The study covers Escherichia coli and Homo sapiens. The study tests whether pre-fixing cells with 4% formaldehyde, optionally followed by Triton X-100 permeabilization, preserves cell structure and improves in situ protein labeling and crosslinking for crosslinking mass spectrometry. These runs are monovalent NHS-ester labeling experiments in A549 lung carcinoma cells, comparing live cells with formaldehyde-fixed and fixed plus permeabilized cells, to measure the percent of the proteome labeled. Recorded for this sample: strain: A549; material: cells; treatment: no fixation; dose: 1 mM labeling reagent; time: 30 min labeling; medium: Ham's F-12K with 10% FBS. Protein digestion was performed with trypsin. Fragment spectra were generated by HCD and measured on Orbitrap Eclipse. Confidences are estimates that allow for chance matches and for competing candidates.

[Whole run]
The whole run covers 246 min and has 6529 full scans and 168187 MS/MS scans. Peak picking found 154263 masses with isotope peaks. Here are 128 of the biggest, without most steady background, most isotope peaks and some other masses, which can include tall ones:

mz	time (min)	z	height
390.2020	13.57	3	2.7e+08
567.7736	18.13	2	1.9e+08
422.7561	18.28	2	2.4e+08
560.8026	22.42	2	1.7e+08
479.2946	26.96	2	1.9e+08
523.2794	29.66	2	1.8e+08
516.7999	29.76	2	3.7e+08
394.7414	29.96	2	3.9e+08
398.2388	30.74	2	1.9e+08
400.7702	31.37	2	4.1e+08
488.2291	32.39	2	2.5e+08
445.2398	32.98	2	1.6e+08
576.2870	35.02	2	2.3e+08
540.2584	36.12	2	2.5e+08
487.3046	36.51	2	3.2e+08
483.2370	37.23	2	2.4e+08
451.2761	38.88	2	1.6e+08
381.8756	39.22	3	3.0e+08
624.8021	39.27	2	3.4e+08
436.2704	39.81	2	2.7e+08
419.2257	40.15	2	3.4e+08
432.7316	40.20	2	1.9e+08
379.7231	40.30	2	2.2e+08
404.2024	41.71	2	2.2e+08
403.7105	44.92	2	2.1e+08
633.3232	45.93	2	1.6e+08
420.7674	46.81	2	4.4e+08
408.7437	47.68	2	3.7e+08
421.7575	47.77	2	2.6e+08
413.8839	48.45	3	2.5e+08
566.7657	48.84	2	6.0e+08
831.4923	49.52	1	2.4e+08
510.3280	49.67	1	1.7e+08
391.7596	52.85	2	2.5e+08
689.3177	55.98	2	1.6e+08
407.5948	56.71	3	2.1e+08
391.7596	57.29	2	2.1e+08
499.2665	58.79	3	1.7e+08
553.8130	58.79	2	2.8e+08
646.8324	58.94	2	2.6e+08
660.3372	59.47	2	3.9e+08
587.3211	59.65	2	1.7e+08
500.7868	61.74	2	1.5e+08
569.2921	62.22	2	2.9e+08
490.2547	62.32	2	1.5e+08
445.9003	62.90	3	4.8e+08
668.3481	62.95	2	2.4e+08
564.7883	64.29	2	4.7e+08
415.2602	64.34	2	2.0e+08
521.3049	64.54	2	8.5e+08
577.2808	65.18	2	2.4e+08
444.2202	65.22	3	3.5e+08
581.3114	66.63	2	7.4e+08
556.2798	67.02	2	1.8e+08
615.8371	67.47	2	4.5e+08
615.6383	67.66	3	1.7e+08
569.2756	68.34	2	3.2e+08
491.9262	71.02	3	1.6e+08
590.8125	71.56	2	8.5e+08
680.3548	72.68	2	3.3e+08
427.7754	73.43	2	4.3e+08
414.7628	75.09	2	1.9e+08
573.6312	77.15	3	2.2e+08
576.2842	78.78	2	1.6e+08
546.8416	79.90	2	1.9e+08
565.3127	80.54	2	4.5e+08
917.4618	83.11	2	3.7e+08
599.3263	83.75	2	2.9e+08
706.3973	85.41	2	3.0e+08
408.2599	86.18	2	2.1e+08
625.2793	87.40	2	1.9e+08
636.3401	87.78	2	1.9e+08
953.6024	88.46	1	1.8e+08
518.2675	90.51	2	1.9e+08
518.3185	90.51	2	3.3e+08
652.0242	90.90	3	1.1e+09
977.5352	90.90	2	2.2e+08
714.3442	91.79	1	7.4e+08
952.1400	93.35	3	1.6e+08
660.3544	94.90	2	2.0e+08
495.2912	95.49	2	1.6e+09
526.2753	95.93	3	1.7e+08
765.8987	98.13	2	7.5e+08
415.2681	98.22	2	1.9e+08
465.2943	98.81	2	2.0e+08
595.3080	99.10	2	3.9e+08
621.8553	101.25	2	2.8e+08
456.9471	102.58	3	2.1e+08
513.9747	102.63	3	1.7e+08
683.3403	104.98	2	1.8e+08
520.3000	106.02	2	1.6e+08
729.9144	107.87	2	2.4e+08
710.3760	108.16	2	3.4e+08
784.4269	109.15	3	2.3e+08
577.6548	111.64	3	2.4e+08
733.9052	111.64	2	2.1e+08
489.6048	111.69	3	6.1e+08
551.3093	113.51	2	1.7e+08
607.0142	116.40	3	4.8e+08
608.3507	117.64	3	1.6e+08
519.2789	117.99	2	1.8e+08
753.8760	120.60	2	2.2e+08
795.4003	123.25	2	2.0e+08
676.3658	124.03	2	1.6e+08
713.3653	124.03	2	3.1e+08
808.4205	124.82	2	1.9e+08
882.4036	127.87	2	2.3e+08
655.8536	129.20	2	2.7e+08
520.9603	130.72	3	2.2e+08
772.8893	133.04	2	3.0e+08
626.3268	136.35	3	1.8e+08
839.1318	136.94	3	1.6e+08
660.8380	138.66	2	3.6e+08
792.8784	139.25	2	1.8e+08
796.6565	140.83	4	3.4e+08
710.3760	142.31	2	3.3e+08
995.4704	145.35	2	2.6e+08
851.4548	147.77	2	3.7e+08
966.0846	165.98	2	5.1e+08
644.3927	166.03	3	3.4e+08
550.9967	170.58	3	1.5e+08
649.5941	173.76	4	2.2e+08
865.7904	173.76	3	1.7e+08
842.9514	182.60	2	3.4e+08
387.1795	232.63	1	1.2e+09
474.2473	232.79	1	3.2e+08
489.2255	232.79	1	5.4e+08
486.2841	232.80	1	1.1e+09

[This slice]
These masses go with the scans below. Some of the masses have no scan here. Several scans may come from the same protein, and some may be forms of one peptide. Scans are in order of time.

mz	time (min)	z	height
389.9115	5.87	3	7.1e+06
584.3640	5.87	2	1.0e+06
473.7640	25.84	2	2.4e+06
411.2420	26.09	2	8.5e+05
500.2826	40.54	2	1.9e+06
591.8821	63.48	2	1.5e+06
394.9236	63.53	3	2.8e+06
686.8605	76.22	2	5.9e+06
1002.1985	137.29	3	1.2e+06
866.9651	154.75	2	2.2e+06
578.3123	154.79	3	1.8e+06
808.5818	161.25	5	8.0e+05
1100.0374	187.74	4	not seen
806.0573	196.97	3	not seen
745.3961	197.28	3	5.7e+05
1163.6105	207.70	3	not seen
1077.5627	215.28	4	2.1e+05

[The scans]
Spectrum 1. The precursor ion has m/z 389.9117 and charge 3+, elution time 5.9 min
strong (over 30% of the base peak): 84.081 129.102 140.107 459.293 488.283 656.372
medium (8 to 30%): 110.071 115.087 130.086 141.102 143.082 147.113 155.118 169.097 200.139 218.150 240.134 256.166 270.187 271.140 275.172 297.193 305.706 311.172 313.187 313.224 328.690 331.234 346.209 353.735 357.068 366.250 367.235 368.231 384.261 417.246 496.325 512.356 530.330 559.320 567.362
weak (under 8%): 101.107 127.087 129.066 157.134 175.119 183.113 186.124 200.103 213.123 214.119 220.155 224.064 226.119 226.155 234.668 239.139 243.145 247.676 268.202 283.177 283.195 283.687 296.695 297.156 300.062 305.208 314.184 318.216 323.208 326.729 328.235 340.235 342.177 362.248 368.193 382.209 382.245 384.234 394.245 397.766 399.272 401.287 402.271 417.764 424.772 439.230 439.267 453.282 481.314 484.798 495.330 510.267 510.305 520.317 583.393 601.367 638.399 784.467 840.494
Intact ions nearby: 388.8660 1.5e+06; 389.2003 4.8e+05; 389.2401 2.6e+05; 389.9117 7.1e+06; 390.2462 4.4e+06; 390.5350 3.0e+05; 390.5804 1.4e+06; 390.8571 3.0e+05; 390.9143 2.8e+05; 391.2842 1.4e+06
Ions assigned: y1 +K = 147.11 | y2 +A = 218.15 | y3 +L = 331.23 | y4 +A = 402.27 | y10²⁺ = 520.32 | b2²⁺ +KK = 129.10 | y1-NH3 = 130.09 | y2-H2O = 200.14 | y3-H2O = 313.22 | y4-H2O = 384.26 | a1 = 101.11 | precursor-NH3³⁺ = 384.23 | immonium K-NH3 = 84.08 | immonium H = 110.07
Best hit: KKVHSVSALAK 99%
Protein: Ubiquitin-conjugating enzyme E2 variant 3 (UEVLD, Q8IX04)

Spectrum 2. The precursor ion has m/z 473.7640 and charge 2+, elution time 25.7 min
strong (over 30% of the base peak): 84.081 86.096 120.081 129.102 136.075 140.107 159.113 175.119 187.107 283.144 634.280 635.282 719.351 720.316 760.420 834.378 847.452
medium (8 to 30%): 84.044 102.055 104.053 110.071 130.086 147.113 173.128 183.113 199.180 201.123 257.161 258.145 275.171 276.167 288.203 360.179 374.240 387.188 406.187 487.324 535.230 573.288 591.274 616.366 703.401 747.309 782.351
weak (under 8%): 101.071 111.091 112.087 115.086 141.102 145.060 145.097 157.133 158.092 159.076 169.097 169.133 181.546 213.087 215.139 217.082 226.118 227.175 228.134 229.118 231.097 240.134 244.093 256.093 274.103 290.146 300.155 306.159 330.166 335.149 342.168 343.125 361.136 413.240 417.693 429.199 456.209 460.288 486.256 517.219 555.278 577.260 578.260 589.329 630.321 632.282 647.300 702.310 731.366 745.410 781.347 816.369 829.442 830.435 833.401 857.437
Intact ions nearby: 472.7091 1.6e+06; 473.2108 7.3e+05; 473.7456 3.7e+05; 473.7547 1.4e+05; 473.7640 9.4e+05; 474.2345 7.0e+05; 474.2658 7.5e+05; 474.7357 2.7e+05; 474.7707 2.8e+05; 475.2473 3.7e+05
Ions assigned: y1 +K = 147.11 | y2 +Q = 275.17 | y3 +V = 374.24 | y4 +L = 487.32 | y5 +E = 616.37 | y6 +S = 703.40 | y7 +G = 760.42 | y8 +S = 847.45 | b2 +VS = 187.11 | b6 = 573.29 | y1-H2O = 129.10 | y1-NH3 = 130.09 | y2-H2O = 257.16 | y2-NH3 = 258.15 | y8-H2O = 829.44 | b2-H2O = 169.10 | b3-H2O = 226.12 | b6-H2O = 555.28 | a2 = 159.11 | internal GSE-H2O = 256.09 | internal GSE = 274.10 | internal SEL = 330.17 | internal SGSE = 361.14 | internal GSEL = 387.19 | immonium E-H2O = 84.04 | immonium K-NH3 = 84.08 | immonium L/I = 86.10 | immonium Q = 101.07 | immonium E = 102.06
Best hit: VSGSELVQK 99%
Protein: 26S proteasome regulatory subunit 8 (PSMC5, P62195)

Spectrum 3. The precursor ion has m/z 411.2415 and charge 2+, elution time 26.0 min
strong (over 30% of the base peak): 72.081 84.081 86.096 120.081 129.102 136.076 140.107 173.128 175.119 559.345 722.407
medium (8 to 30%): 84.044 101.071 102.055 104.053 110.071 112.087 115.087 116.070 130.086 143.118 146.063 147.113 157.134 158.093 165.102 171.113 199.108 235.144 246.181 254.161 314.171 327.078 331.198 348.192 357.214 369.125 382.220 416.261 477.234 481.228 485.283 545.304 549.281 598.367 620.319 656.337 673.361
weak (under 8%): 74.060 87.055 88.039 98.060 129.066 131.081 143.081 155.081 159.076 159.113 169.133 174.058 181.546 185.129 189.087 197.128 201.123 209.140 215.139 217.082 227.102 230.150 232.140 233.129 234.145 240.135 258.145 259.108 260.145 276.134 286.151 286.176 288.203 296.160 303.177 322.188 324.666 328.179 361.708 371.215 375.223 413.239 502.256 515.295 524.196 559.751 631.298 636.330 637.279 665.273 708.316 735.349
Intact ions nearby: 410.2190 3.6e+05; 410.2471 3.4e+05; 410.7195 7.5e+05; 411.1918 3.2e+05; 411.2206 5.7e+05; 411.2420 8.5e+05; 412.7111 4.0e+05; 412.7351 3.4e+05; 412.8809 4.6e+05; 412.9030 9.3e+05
Ions assigned: y1 +K = 147.11 | y2 +V = 246.18 | y3 +E = 375.22 | y5 +IA = 559.35 | y6 +Y = 722.41 | y6²⁺ = 361.71 | y1-H2O = 129.10 | y1-NH3 = 130.09 | y3-H2O = 357.21 | a2 = 235.14 | internal IAE-H2O = 296.16 | internal IAE = 314.17 | internal YIA = 348.19 | internal IAEV = 413.24 | internal YIAE = 477.23 | immonium V = 72.08 | immonium E-H2O = 84.04 | immonium K-NH3 = 84.08 | immonium L/I = 86.10 | immonium E = 102.06 | immonium Y = 136.08
Best hit: VYIAEVK 95%
Protein: Inter-alpha-trypsin inhibitor heavy chain H6 (ITIH6, Q6UXX5)

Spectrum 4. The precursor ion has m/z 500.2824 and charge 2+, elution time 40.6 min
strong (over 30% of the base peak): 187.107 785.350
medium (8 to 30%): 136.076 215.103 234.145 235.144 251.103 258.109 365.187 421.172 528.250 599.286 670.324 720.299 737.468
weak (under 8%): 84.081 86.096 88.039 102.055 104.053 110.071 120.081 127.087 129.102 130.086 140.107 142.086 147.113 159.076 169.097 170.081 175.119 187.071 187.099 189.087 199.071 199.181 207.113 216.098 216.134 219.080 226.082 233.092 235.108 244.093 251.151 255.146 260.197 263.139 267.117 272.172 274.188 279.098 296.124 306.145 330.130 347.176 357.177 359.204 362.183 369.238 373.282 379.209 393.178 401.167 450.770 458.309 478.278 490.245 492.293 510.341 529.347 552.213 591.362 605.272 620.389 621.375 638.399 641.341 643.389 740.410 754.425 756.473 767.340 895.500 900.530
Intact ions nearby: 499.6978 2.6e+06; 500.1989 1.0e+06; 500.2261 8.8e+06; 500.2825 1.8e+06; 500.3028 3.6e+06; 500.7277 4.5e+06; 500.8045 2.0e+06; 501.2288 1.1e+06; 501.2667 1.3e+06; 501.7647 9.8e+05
Ions assigned: y1 +R = 175.12 | y2 +V = 274.19 | y3 +K[+56.0262] = 458.31 | y4 +A = 529.35 | y5 +N = 643.39 | y6 +L = 756.47 | b2 +NE = 244.09 | b3 +L = 357.18 | b2-H2O = 226.08 | a2 = 216.10 | immonium L/I = 86.10 | immonium E = 102.06
Best hit: NELNAK[+56.0262]VR 40% / anything else 60%
Protein: 26S proteasome regulatory subunit 8 (PSMC5, P62195), if the peptide is right

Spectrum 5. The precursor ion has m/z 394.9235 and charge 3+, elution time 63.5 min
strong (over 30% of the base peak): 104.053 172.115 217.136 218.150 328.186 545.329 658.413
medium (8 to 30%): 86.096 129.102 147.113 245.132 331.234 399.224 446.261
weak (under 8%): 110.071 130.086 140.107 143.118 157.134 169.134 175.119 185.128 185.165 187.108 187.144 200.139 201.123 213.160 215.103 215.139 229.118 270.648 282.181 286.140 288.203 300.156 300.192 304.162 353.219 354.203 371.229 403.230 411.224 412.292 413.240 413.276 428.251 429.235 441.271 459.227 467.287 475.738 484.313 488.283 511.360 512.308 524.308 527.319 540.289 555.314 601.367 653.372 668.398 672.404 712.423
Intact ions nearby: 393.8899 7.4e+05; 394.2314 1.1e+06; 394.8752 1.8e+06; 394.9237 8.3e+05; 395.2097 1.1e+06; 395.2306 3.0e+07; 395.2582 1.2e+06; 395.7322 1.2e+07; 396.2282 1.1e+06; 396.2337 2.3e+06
Ions assigned: y1 +R = 175.12 | y2 +E = 304.16 | y3 +K[+56.0262] = 488.28 | y4 +L = 601.37 | y5 +A = 672.40 | b2 +KA = 200.14 | b4 +VL = 412.29 | b5 +V = 511.36 | b3-NH3 = 282.18 | immonium L/I = 86.10
Best hit: KAVLVALK[+56.0262]ER 40% / anything else 60%
Protein: Valine--tRNA ligase (VARS1, P26640), if the peptide is right

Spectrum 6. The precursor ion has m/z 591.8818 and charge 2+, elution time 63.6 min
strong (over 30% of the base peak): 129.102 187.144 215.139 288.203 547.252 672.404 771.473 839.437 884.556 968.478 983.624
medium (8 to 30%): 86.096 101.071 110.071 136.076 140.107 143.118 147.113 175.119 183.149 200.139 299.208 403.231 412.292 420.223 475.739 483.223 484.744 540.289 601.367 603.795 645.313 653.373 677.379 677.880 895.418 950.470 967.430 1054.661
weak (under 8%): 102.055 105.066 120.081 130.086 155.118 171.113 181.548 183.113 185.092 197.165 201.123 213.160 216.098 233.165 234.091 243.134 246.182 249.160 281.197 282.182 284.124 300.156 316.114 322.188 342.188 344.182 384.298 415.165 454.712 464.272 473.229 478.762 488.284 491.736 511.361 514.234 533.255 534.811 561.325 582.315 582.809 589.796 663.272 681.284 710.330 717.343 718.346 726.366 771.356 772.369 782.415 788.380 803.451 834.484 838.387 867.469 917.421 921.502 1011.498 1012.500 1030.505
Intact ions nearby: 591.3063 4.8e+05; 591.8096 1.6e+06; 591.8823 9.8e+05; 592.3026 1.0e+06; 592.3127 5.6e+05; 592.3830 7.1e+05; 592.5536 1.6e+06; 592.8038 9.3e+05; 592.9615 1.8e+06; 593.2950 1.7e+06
Ions assigned: y1 +R = 175.12 | y3 +K[+56.0262]E = 488.28 | y4 +L = 601.37 | y5 +A = 672.40 | y6 +V = 771.47 | y7 +L = 884.56 | y8 +V = 983.62 | y9 +A = 1054.66 | b2 +KA = 200.14 | b3 +V = 299.21 | b4 +L = 412.29 | b5 +V = 511.36 | b2-NH3 = 183.11 | b3-H2O = 281.20 | b3-NH3 = 282.18 | a4 = 384.30 | immonium L/I = 86.10 | immonium E = 102.06
Best hit: KAVLVALK[+56.0262]ER 90%
Protein: Valine--tRNA ligase (VARS1, P26640)

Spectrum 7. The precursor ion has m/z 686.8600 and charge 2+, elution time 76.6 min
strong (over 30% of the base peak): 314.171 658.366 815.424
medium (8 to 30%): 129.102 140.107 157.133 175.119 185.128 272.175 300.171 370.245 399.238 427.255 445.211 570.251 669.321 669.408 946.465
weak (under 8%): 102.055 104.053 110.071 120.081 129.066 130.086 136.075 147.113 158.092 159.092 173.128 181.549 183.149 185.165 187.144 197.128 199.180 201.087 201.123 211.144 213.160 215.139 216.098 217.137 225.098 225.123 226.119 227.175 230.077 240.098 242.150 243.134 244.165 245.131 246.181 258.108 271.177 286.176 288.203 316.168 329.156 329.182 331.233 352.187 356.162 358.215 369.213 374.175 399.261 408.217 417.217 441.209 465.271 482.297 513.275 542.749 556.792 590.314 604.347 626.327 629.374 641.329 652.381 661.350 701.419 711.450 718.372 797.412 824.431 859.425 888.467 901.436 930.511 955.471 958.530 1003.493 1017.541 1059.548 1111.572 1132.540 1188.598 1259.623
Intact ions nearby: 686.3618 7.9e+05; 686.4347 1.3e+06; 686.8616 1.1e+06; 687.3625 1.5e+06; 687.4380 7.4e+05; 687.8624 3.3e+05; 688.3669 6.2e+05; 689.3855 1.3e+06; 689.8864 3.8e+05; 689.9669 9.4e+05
Ions assigned: y1 +K = 147.11 | y2 +V = 246.18 | y6 = 590.31 | y7 +A = 661.35 | y8 +G = 718.37 | y9 +P = 815.42 | y9²⁺ = 408.22 | y10 +M = 946.47 | y11 +L = 1059.55 | y12 +E = 1188.60 | y13 +A = 1259.62 | b2 +IA = 185.13 | b3 +E = 314.17 | b4 +L = 427.26 | y1-H2O = 129.10 | y1-NH3 = 130.09 | y9-H2O = 797.41 | a2 = 157.13 | a3 = 286.18 | a4 = 399.26 | internal GAS = 216.10 | internal PGA = 226.12 | internal GAE-H2O = 240.10 | internal GAE = 258.11 | internal ELM-H2O = 356.16 | internal ELM = 374.18 | internal PGASGA = 441.21 | internal AELM = 445.21 | immonium E = 102.06 | immonium M = 104.05
Best hit: IAELMPGASGAEVK 99%
Protein: 26S proteasome regulatory subunit 8 (PSMC5, P62195)

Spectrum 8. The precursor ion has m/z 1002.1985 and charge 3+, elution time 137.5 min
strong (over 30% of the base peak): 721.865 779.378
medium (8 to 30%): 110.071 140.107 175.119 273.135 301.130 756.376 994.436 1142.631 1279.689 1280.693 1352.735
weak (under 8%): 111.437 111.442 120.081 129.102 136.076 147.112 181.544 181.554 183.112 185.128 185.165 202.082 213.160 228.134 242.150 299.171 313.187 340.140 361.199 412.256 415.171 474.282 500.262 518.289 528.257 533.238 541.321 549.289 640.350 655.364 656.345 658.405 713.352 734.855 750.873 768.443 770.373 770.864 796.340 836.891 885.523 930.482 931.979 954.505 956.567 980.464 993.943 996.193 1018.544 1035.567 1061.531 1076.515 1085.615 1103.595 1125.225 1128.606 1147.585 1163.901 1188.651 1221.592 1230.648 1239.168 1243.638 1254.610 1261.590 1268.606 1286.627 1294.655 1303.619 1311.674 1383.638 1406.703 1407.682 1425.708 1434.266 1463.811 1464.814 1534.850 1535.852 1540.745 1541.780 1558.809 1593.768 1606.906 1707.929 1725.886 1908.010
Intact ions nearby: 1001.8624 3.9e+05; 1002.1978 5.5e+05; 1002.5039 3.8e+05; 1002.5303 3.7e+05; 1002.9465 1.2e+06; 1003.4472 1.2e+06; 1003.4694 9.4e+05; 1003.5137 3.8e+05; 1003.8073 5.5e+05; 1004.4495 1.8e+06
Ions assigned: none
Best hit: no peptide assigned

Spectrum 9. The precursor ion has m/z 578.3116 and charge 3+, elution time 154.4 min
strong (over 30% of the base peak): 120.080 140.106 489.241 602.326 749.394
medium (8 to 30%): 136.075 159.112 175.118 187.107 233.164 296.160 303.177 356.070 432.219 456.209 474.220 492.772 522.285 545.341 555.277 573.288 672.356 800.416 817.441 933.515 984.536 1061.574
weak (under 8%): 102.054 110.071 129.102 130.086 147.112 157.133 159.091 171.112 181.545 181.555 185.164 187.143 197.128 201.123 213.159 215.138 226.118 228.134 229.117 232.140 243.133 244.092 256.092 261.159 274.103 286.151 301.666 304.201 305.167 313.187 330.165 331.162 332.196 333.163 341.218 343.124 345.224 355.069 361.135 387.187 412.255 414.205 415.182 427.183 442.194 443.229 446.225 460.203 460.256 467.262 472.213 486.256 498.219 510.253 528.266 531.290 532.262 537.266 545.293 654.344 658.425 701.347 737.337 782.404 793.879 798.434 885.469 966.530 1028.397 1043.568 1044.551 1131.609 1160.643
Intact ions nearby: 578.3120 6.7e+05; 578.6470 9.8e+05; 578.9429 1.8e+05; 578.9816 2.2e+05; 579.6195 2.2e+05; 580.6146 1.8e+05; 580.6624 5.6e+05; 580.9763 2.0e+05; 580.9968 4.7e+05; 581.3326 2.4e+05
Against scan 2, this peptide measures about 786.40 Da heavier. Shared peaks include scan 2's b2 and b6. Shifted by that mass: scan 2's y1 to 933.52 (y8 here), y2 to 1061.57 (y9 here), y3 to 1160.64 (y10 here).
Ions assigned: y1 +R = 175.12 | y3 +GA = 303.18 | y4 +E = 432.22 | y5 +G = 489.24 | y6 +I = 602.33 | y6²⁺ = 301.67 | y7 +F = 749.39 | y8 +K[+56.0262] = 933.52 | y8²⁺ = 467.26 | y9 +Q = 1061.57 | y9²⁺ = 531.29 | y10 +V = 1160.64 | b2 +VS = 187.11 | b4 +GS = 331.16 | b5 +E = 460.20 | b6 +L = 573.29 | b7 +V = 672.36 | b8 +Q = 800.42 | b9 +K[+56.0262] = 984.54 | b9²⁺ = 492.77 | b10 +F = 1131.61 | y3-NH3 = 286.15 | y5-NH3 = 472.21 | y9-H2O = 1043.57 | y9-NH3 = 1044.55 | y9-H2O²⁺ = 522.29 | b3-H2O = 226.12 | b5-H2O = 442.19 | b6-H2O = 555.28 | b7-H2O = 654.34 | b8-H2O = 782.40 | b9-H2O = 966.53 | a2 = 159.11 | a6 = 545.29 | internal IG = 171.11 | internal LV-CO = 185.16 | internal LV = 213.16 | internal EL-CO = 215.14 | internal VQ = 228.13 | internal FI-CO = 233.16 | internal EL = 243.13 | internal GEG = 244.09 | internal GSE-H2O = 256.09 | internal FI = 261.16 | internal GSE = 274.10 | internal K[+56.0262]F-CO = 304.20 | internal QK[+56.0262] = 313.19 | internal SEL = 330.17 | internal K[+56.0262]F = 332.20 | internal LVQ = 341.22 | internal SGSE = 361.14 | internal GSEL = 387.19 | internal VQK[+56.0262] = 412.26 | internal QK[+56.0262]F = 460.26 | immonium E = 102.05 | immonium F = 120.08
Best hit: VSGSELVQK[+56.0262]FIGEGAR 90%
Protein: 26S proteasome regulatory subunit 8 (PSMC5, P62195)

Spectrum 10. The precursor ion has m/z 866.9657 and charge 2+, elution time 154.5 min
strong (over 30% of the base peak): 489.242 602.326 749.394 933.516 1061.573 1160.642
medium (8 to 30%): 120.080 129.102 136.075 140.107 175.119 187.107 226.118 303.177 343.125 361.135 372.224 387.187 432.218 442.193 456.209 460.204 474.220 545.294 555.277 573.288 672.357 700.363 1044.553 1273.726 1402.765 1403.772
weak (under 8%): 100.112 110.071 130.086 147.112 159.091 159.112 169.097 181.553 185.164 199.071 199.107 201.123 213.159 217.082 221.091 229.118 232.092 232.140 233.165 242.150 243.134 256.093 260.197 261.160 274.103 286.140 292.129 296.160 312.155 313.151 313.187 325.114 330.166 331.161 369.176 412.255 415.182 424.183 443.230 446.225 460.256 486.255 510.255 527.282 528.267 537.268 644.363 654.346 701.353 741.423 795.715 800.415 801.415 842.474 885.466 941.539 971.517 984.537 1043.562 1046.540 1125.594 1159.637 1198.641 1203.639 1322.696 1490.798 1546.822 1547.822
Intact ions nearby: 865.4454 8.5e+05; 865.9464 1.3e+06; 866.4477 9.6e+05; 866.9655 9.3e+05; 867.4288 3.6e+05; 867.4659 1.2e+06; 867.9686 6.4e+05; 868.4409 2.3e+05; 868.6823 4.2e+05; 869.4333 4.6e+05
Same neutral mass as scan 9, at another charge and at about the same time. The peaks in common include scan 9's y3, y4, y5, y6, y7, y8, y9 and y10.
Ions assigned: y1 +R = 175.12 | y3 +GA = 303.18 | y4 +E = 432.22 | y5 +G = 489.24 | y6 +I = 602.33 | y7 +F = 749.39 | y8 +K[+56.0262] = 933.52 | y9 +Q = 1061.57 | y10 +V = 1160.64 | y11 +L = 1273.73 | y12 +E = 1402.77 | y14 +GS = 1546.82 | b2 +VS = 187.11 | b4 +GS = 331.16 | b5 +E = 460.20 | b6 +L = 573.29 | b7 +V = 672.36 | b8 +Q = 800.42 | b9 +K[+56.0262] = 984.54 | y9-H2O = 1043.56 | y9-NH3 = 1044.55 | b2-H2O = 169.10 | b3-H2O = 226.12 | b4-H2O = 313.15 | b5-H2O = 442.19 | b6-H2O = 555.28 | b7-H2O = 654.35 | a2 = 159.11 | a6 = 545.29 | a7 = 644.36 | internal LV-CO = 185.16 | internal SE-H2O = 199.07 | internal LV = 213.16 | internal SE = 217.08 | internal SGS = 232.09 | internal FI-CO = 233.17 | internal EL = 243.13 | internal GSE-H2O = 256.09 | internal FI = 261.16 | internal GSE = 274.10 | internal SEL-H2O = 312.16 | internal QK[+56.0262] = 313.19 | internal SEL = 330.17 | internal SGSE = 361.14 | internal GSEL = 387.19 | internal VQK[+56.0262] = 412.26 | internal QK[+56.0262]F = 460.26 | immonium F = 120.08 | y12 13C = 1403.77 | y14 13C = 1547.82
Best hit: VSGSELVQK[+56.0262]FIGEGAR 90%
Protein: 26S proteasome regulatory subunit 8 (PSMC5, P62195)

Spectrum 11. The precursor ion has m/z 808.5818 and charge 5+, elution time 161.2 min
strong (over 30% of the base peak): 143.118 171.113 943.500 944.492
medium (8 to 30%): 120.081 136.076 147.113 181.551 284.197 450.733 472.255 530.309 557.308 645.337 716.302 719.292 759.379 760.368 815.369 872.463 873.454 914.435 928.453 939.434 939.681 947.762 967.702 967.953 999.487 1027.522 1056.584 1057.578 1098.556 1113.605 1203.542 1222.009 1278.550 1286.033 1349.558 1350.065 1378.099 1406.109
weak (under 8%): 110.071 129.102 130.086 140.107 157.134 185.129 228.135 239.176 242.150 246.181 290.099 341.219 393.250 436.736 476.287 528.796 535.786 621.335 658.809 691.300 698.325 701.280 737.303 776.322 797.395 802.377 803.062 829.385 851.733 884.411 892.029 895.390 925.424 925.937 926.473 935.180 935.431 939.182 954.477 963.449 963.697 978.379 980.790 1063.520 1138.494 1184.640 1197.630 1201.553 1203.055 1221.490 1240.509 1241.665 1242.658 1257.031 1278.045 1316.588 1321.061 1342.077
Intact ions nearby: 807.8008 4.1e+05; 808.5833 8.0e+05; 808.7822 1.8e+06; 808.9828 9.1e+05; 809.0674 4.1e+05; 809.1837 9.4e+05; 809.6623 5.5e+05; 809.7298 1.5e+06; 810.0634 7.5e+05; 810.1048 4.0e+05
Ions assigned: none
Best hit: no peptide assigned

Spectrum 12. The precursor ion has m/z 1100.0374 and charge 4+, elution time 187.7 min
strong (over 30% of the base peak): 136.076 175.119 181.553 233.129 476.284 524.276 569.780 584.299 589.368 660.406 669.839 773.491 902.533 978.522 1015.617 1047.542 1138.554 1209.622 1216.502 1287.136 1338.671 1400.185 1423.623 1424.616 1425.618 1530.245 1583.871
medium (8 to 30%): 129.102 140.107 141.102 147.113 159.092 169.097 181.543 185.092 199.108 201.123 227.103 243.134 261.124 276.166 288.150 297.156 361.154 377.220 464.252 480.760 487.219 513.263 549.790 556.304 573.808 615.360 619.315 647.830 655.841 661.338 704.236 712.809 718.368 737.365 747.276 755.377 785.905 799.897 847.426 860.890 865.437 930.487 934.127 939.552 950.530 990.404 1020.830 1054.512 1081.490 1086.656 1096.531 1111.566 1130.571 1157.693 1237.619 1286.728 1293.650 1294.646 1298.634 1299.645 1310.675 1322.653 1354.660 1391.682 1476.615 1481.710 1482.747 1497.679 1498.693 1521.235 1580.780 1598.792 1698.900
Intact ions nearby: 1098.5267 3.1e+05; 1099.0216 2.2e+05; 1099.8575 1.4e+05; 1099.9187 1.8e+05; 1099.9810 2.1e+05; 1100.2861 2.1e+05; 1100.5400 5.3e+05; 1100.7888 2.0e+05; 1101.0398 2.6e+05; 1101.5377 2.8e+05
Ions assigned: y1 +R = 175.12 | y2 +T = 276.17 | y4 +SI = 476.28 | y5 +L = 589.37 | y6 +A = 660.41 | y7 +L = 773.49 | y8 +E = 902.53 | y9 +L = 1015.62 | y10 +A = 1086.66 | y11 +A = 1157.69 | y12 +E = 1286.73 | y15 +PEA = 1583.87 | y16 +D = 1698.90 | y20²⁺ = 1130.57 | y23²⁺ +PSE = 1287.14 | y25²⁺ +PE = 1400.19 | y26²⁺ +Y = 1481.71 | y27²⁺ +P = 1530.25 | y28²⁺ +T = 1580.78 | b2 +RM = 288.15 | b4 +PQ = 513.26 | b5 +A = 584.30 | b8 +PPS = 865.44 | b9 +L = 978.52 | b10 +C[+57.0215] = 1138.55 | b10²⁺ = 569.78 | b11 +V = 1237.62 | b11²⁺ = 619.32 | b12 +T = 1338.67 | b12²⁺ = 669.84 | b13²⁺ +P = 718.37 | b14 +Y = 1598.79 | b14²⁺ = 799.90 | y25-NH3²⁺ = 1391.68 | y27-H2O²⁺ = 1521.24 | b8-H2O = 847.43 | b9-H2O²⁺ = 480.76 | a5 = 556.30 | a9 = 950.53 | a11 = 1209.62 | a12 = 1310.68 | internal AP-CO = 141.10 | internal AP = 169.10 | internal PS = 185.09 | internal TP = 199.11 | internal SL = 201.12 | internal PE = 227.10 | internal PY-CO = 233.13 | internal LE = 243.13 | internal PY = 261.12 | internal PQA = 297.16 | internal SLC[+57.0215] = 361.15 | internal PYPE = 487.22 | internal PSEC[+57.0215]SW = 747.28 | immonium Y = 136.08 | immonium W = 159.09
Best hit: RMPQAPPSLC[+57.0215]VTPYPEPSEC[+57.0215]SWKDPEAEAALELALSITR 99%
Protein: Valine--tRNA ligase (VARS1, P26640)

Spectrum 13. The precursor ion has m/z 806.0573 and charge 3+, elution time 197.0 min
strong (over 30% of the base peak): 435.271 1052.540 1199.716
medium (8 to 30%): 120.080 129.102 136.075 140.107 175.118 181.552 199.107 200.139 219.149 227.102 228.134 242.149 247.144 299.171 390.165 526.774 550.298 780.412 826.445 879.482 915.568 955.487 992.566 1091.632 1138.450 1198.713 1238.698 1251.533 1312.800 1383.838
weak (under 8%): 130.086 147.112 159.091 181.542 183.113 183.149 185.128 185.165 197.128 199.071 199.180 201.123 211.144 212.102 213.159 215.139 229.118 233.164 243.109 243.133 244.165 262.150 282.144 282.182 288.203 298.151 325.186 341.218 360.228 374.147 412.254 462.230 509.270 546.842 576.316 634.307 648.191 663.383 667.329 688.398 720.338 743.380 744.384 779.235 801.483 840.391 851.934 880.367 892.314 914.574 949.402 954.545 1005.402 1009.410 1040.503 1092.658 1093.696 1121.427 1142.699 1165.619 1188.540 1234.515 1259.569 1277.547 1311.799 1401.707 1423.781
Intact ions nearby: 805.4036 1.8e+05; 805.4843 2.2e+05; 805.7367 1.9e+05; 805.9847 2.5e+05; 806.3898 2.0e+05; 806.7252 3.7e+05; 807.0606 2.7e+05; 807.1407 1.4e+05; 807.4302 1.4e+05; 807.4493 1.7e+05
Ions assigned: y1 +R = 175.12 | y2 +I = 288.20 | y3 +F = 435.27 | b2 +VF = 247.14 | b3 +I = 360.23 | b6 +MDN = 720.34 | b7 +C[+57.0215] = 880.37 | b8 +E = 1009.41 | b9 +E = 1138.45 | b10 +L = 1251.53 | b9-NH3 = 1121.43 | b10-NH3 = 1234.52 | a2 = 219.15 | immonium F = 120.08 | immonium Y = 136.08
Best hit: VFIMDNC[+57.0215]EELIPEYLNFIR selected as M+1 80% / anything else 20%
Protein: Heat shock protein HSP 90-alpha (HSP90AA1, P07900), if the peptide is right

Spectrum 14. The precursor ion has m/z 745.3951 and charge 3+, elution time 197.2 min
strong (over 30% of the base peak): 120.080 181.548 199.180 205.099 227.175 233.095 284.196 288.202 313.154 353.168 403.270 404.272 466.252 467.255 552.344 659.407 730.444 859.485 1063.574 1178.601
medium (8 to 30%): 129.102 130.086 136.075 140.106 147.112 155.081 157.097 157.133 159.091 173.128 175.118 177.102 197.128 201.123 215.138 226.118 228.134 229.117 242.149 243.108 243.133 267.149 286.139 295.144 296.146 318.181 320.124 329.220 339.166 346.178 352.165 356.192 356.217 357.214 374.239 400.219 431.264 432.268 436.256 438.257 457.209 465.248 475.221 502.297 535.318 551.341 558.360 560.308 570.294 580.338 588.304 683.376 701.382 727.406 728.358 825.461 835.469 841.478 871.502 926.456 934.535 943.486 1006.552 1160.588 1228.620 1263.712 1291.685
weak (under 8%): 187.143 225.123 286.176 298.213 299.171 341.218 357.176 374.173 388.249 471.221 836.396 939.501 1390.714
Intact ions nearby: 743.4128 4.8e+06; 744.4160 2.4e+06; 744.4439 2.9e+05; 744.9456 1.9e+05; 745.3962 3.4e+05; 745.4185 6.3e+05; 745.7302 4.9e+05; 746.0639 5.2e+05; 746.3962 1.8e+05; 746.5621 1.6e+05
Ions assigned: y1 +K = 147.11 | y3 +NI = 374.24 | y4 +K[+56.0262] = 558.36 | y5 +T = 659.41 | y6 +A = 730.44 | y7 +E = 859.49 | y8 +F = 1006.55 | y9 +G = 1063.57 | y10 +D = 1178.60 | y11 +L = 1291.69 | b2 +TM = 233.10 | b3 +L = 346.18 | b4 +E = 475.22 | b5 +L = 588.30 | b6 +L = 701.38 | b8 +NQ = 943.49 | b11 +LDG = 1228.62 | y1-H2O = 129.10 | y1-NH3 = 130.09 | y3-NH3 = 357.21 | y7-H2O = 841.48 | y10-H2O = 1160.59 | b4-H2O = 457.21 | b5-H2O = 570.29 | b6-H2O = 683.38 | b8-NH3 = 926.46 | a2 = 205.10 | a3 = 318.18 | a5 = 560.31 | internal LDG = 286.14 | internal DGF = 320.12 | internal LLN = 341.22 | internal LNQ = 356.19 | internal LEL = 356.22 | internal QLD = 357.18 | internal MLE = 374.17 | internal TK[+56.0262]N = 400.22 | internal NQLD = 471.22 | immonium F = 120.08
Best hit: TMLELLNQLDGFEATK[+56.0262]NIK 90%
Protein: 26S proteasome regulatory subunit 8 (PSMC5, P62195)

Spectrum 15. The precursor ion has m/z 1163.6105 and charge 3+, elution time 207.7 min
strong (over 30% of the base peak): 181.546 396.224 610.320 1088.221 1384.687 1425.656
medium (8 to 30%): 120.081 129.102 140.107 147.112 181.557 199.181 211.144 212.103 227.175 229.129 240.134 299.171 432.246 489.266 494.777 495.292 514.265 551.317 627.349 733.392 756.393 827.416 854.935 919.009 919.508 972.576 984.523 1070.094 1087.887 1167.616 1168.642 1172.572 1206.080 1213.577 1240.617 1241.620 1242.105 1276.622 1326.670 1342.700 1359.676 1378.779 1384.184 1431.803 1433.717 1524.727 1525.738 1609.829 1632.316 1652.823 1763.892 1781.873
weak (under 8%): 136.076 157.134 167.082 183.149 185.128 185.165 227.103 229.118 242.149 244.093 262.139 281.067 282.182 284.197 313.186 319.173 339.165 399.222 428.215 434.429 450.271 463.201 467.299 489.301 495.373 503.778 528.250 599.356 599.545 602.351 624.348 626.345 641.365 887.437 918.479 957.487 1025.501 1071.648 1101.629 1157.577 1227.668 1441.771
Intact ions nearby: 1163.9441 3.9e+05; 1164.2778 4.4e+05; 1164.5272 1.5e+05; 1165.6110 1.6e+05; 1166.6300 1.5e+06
Ions assigned: y1 +K = 147.11 | y2 +D = 262.14 | y4 +GL = 432.25 | y5 +G = 489.27 | y6 +I = 602.35 | y7 +M = 733.39 | y9 +YE = 1025.50 | y11 +ST = 1213.58 | y13 +PD = 1425.66 | y14 +V = 1524.73 | y15 +K = 1652.82 | y16 +E = 1781.87 | y24²⁺ = 1326.67 | y25²⁺ +D = 1384.18 | y26²⁺ +V = 1433.72 | y29³⁺ +PNK[+56.0262] = 1087.89 | b2 +IL = 227.18 | y1-H2O = 129.10 | a2 = 199.18 | internal PNK[+56.0262] = 396.22 | internal K[+56.0262]VD = 399.22 | internal PNK[+56.0262]V = 495.29 | internal PNK[+56.0262]VD = 610.32 | internal PLVSLM = 641.37 | immonium Y = 136.08 | y29³⁺ 13C = 1088.22 | y25²⁺ 13C = 1384.69 | y14 13C = 1525.74
Best hit: ILPNK[+56.0262]VDPLVSLMMVEKVPDSTYEMIGGLDK selected as M+1 90%
Protein: 26S proteasome regulatory subunit 8 (PSMC5, P62195)

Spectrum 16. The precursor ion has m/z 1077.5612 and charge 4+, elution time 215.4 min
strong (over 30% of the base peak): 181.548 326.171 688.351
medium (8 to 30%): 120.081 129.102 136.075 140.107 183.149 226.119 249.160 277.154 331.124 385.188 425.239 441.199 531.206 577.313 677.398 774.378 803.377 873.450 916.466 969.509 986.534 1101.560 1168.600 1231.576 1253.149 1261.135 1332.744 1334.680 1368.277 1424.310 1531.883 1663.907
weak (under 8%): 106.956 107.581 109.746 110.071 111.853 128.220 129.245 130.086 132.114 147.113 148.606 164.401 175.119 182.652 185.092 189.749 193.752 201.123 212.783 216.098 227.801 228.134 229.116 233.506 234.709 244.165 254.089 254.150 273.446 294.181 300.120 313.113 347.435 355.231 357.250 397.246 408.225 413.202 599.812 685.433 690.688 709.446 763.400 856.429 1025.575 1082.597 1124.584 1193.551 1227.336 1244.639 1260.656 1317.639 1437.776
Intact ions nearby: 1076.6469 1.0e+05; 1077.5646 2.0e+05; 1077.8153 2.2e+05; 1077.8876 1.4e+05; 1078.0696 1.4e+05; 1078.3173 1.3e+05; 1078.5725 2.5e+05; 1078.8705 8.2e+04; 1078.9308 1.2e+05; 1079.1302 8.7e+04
Ions assigned: y1 +K = 147.11 | y6 = 688.35 | y7 +D = 803.38 | y8 +L = 916.47 | y11 +NSN = 1231.58 | y20²⁺ = 1124.58 | y23²⁺ +GIS = 1253.15 | y24²⁺ +Y = 1334.68 | b7 = 774.38 | b8 +V = 873.45 | b9 +I = 986.53 | b10 +D = 1101.56 | b11²⁺ +P = 599.81 | b14²⁺ +LDV = 763.40 | y1-H2O = 129.10 | y1-NH3 = 130.09 | y23-NH3²⁺ = 1244.64 | b3-H2O = 385.19 | b8-NH3 = 856.43 | b9-NH3 = 969.51 | internal DPS = 300.12 | internal IDP = 326.17 | internal QLL = 355.23 | internal LDPS = 413.20 | internal VIDP = 425.24 | internal DPLD = 441.20 | immonium H = 110.07 | immonium Y = 136.08
Best hit: MSK[+56.0262]SLGNVIDPLDVIYGISLQGLHNQLLNSNLDPSEVEK selected as M+1 40% / anything else 60%
Protein: Valine--tRNA ligase (VARS1, P26640), if the peptide is right

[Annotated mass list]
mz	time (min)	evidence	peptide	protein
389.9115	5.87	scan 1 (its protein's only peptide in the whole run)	KKVHSVSALAK	UEVLD (rests on one peptide)
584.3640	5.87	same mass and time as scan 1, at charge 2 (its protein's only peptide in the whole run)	KKVHSVSALAK	UEVLD (rests on one peptide)
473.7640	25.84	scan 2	VSGSELVQK	PSMC5
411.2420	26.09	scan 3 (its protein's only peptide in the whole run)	VYIAEVK	ITIH6 (rests on one peptide)
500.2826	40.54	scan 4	NELNAK[+56.0262]VR (only a guess)	PSMC5, if the peptide is right
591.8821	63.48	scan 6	KAVLVALK[+56.0262]ER	VARS1
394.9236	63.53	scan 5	KAVLVALK[+56.0262]ER (only a guess)	VARS1, if the peptide is right
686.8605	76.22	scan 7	IAELMPGASGAEVK	PSMC5
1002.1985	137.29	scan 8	not assigned	-
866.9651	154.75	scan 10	VSGSELVQK[+56.0262]FIGEGAR	PSMC5
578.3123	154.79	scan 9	VSGSELVQK[+56.0262]FIGEGAR	PSMC5
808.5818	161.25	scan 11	not assigned	-
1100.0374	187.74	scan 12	RMPQAPPSLC[+57.0215]VTPYPEPSEC[+57.0215]SWKDPEAEAALELALSITR	VARS1
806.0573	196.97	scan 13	VFIMDNC[+57.0215]EELIPEYLNFIR selected as M+1 (uncertain)	HSP90AA1, if the peptide is right
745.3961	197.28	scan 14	TMLELLNQLDGFEATK[+56.0262]NIK	PSMC5
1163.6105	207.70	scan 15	ILPNK[+56.0262]VDPLVSLMMVEKVPDSTYEMIGGLDK selected as M+1	PSMC5
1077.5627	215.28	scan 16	MSK[+56.0262]SLGNVIDPLDVIYGISLQGLHNQLLNSNLDPSEVEK selected as M+1 (only a guess)	VARS1, if the peptide is right

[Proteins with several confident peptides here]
- Scans 2, 7, 9, 10, 14 and 15: 5 peptides of 26S proteasome regulatory subunit 8 (PSMC5, P62195). These scans cover residues 126-156, 214-229, 272-290 and 347-360 of its 406 residues. Scan 4 may belong here too.
- Scans 6 and 12: 2 peptides of Valine--tRNA ligase (VARS1, P26640). These scans cover residues 638-647 and 1078-1116 of its 1264 residues. Scans 5 and 16 may belong here too.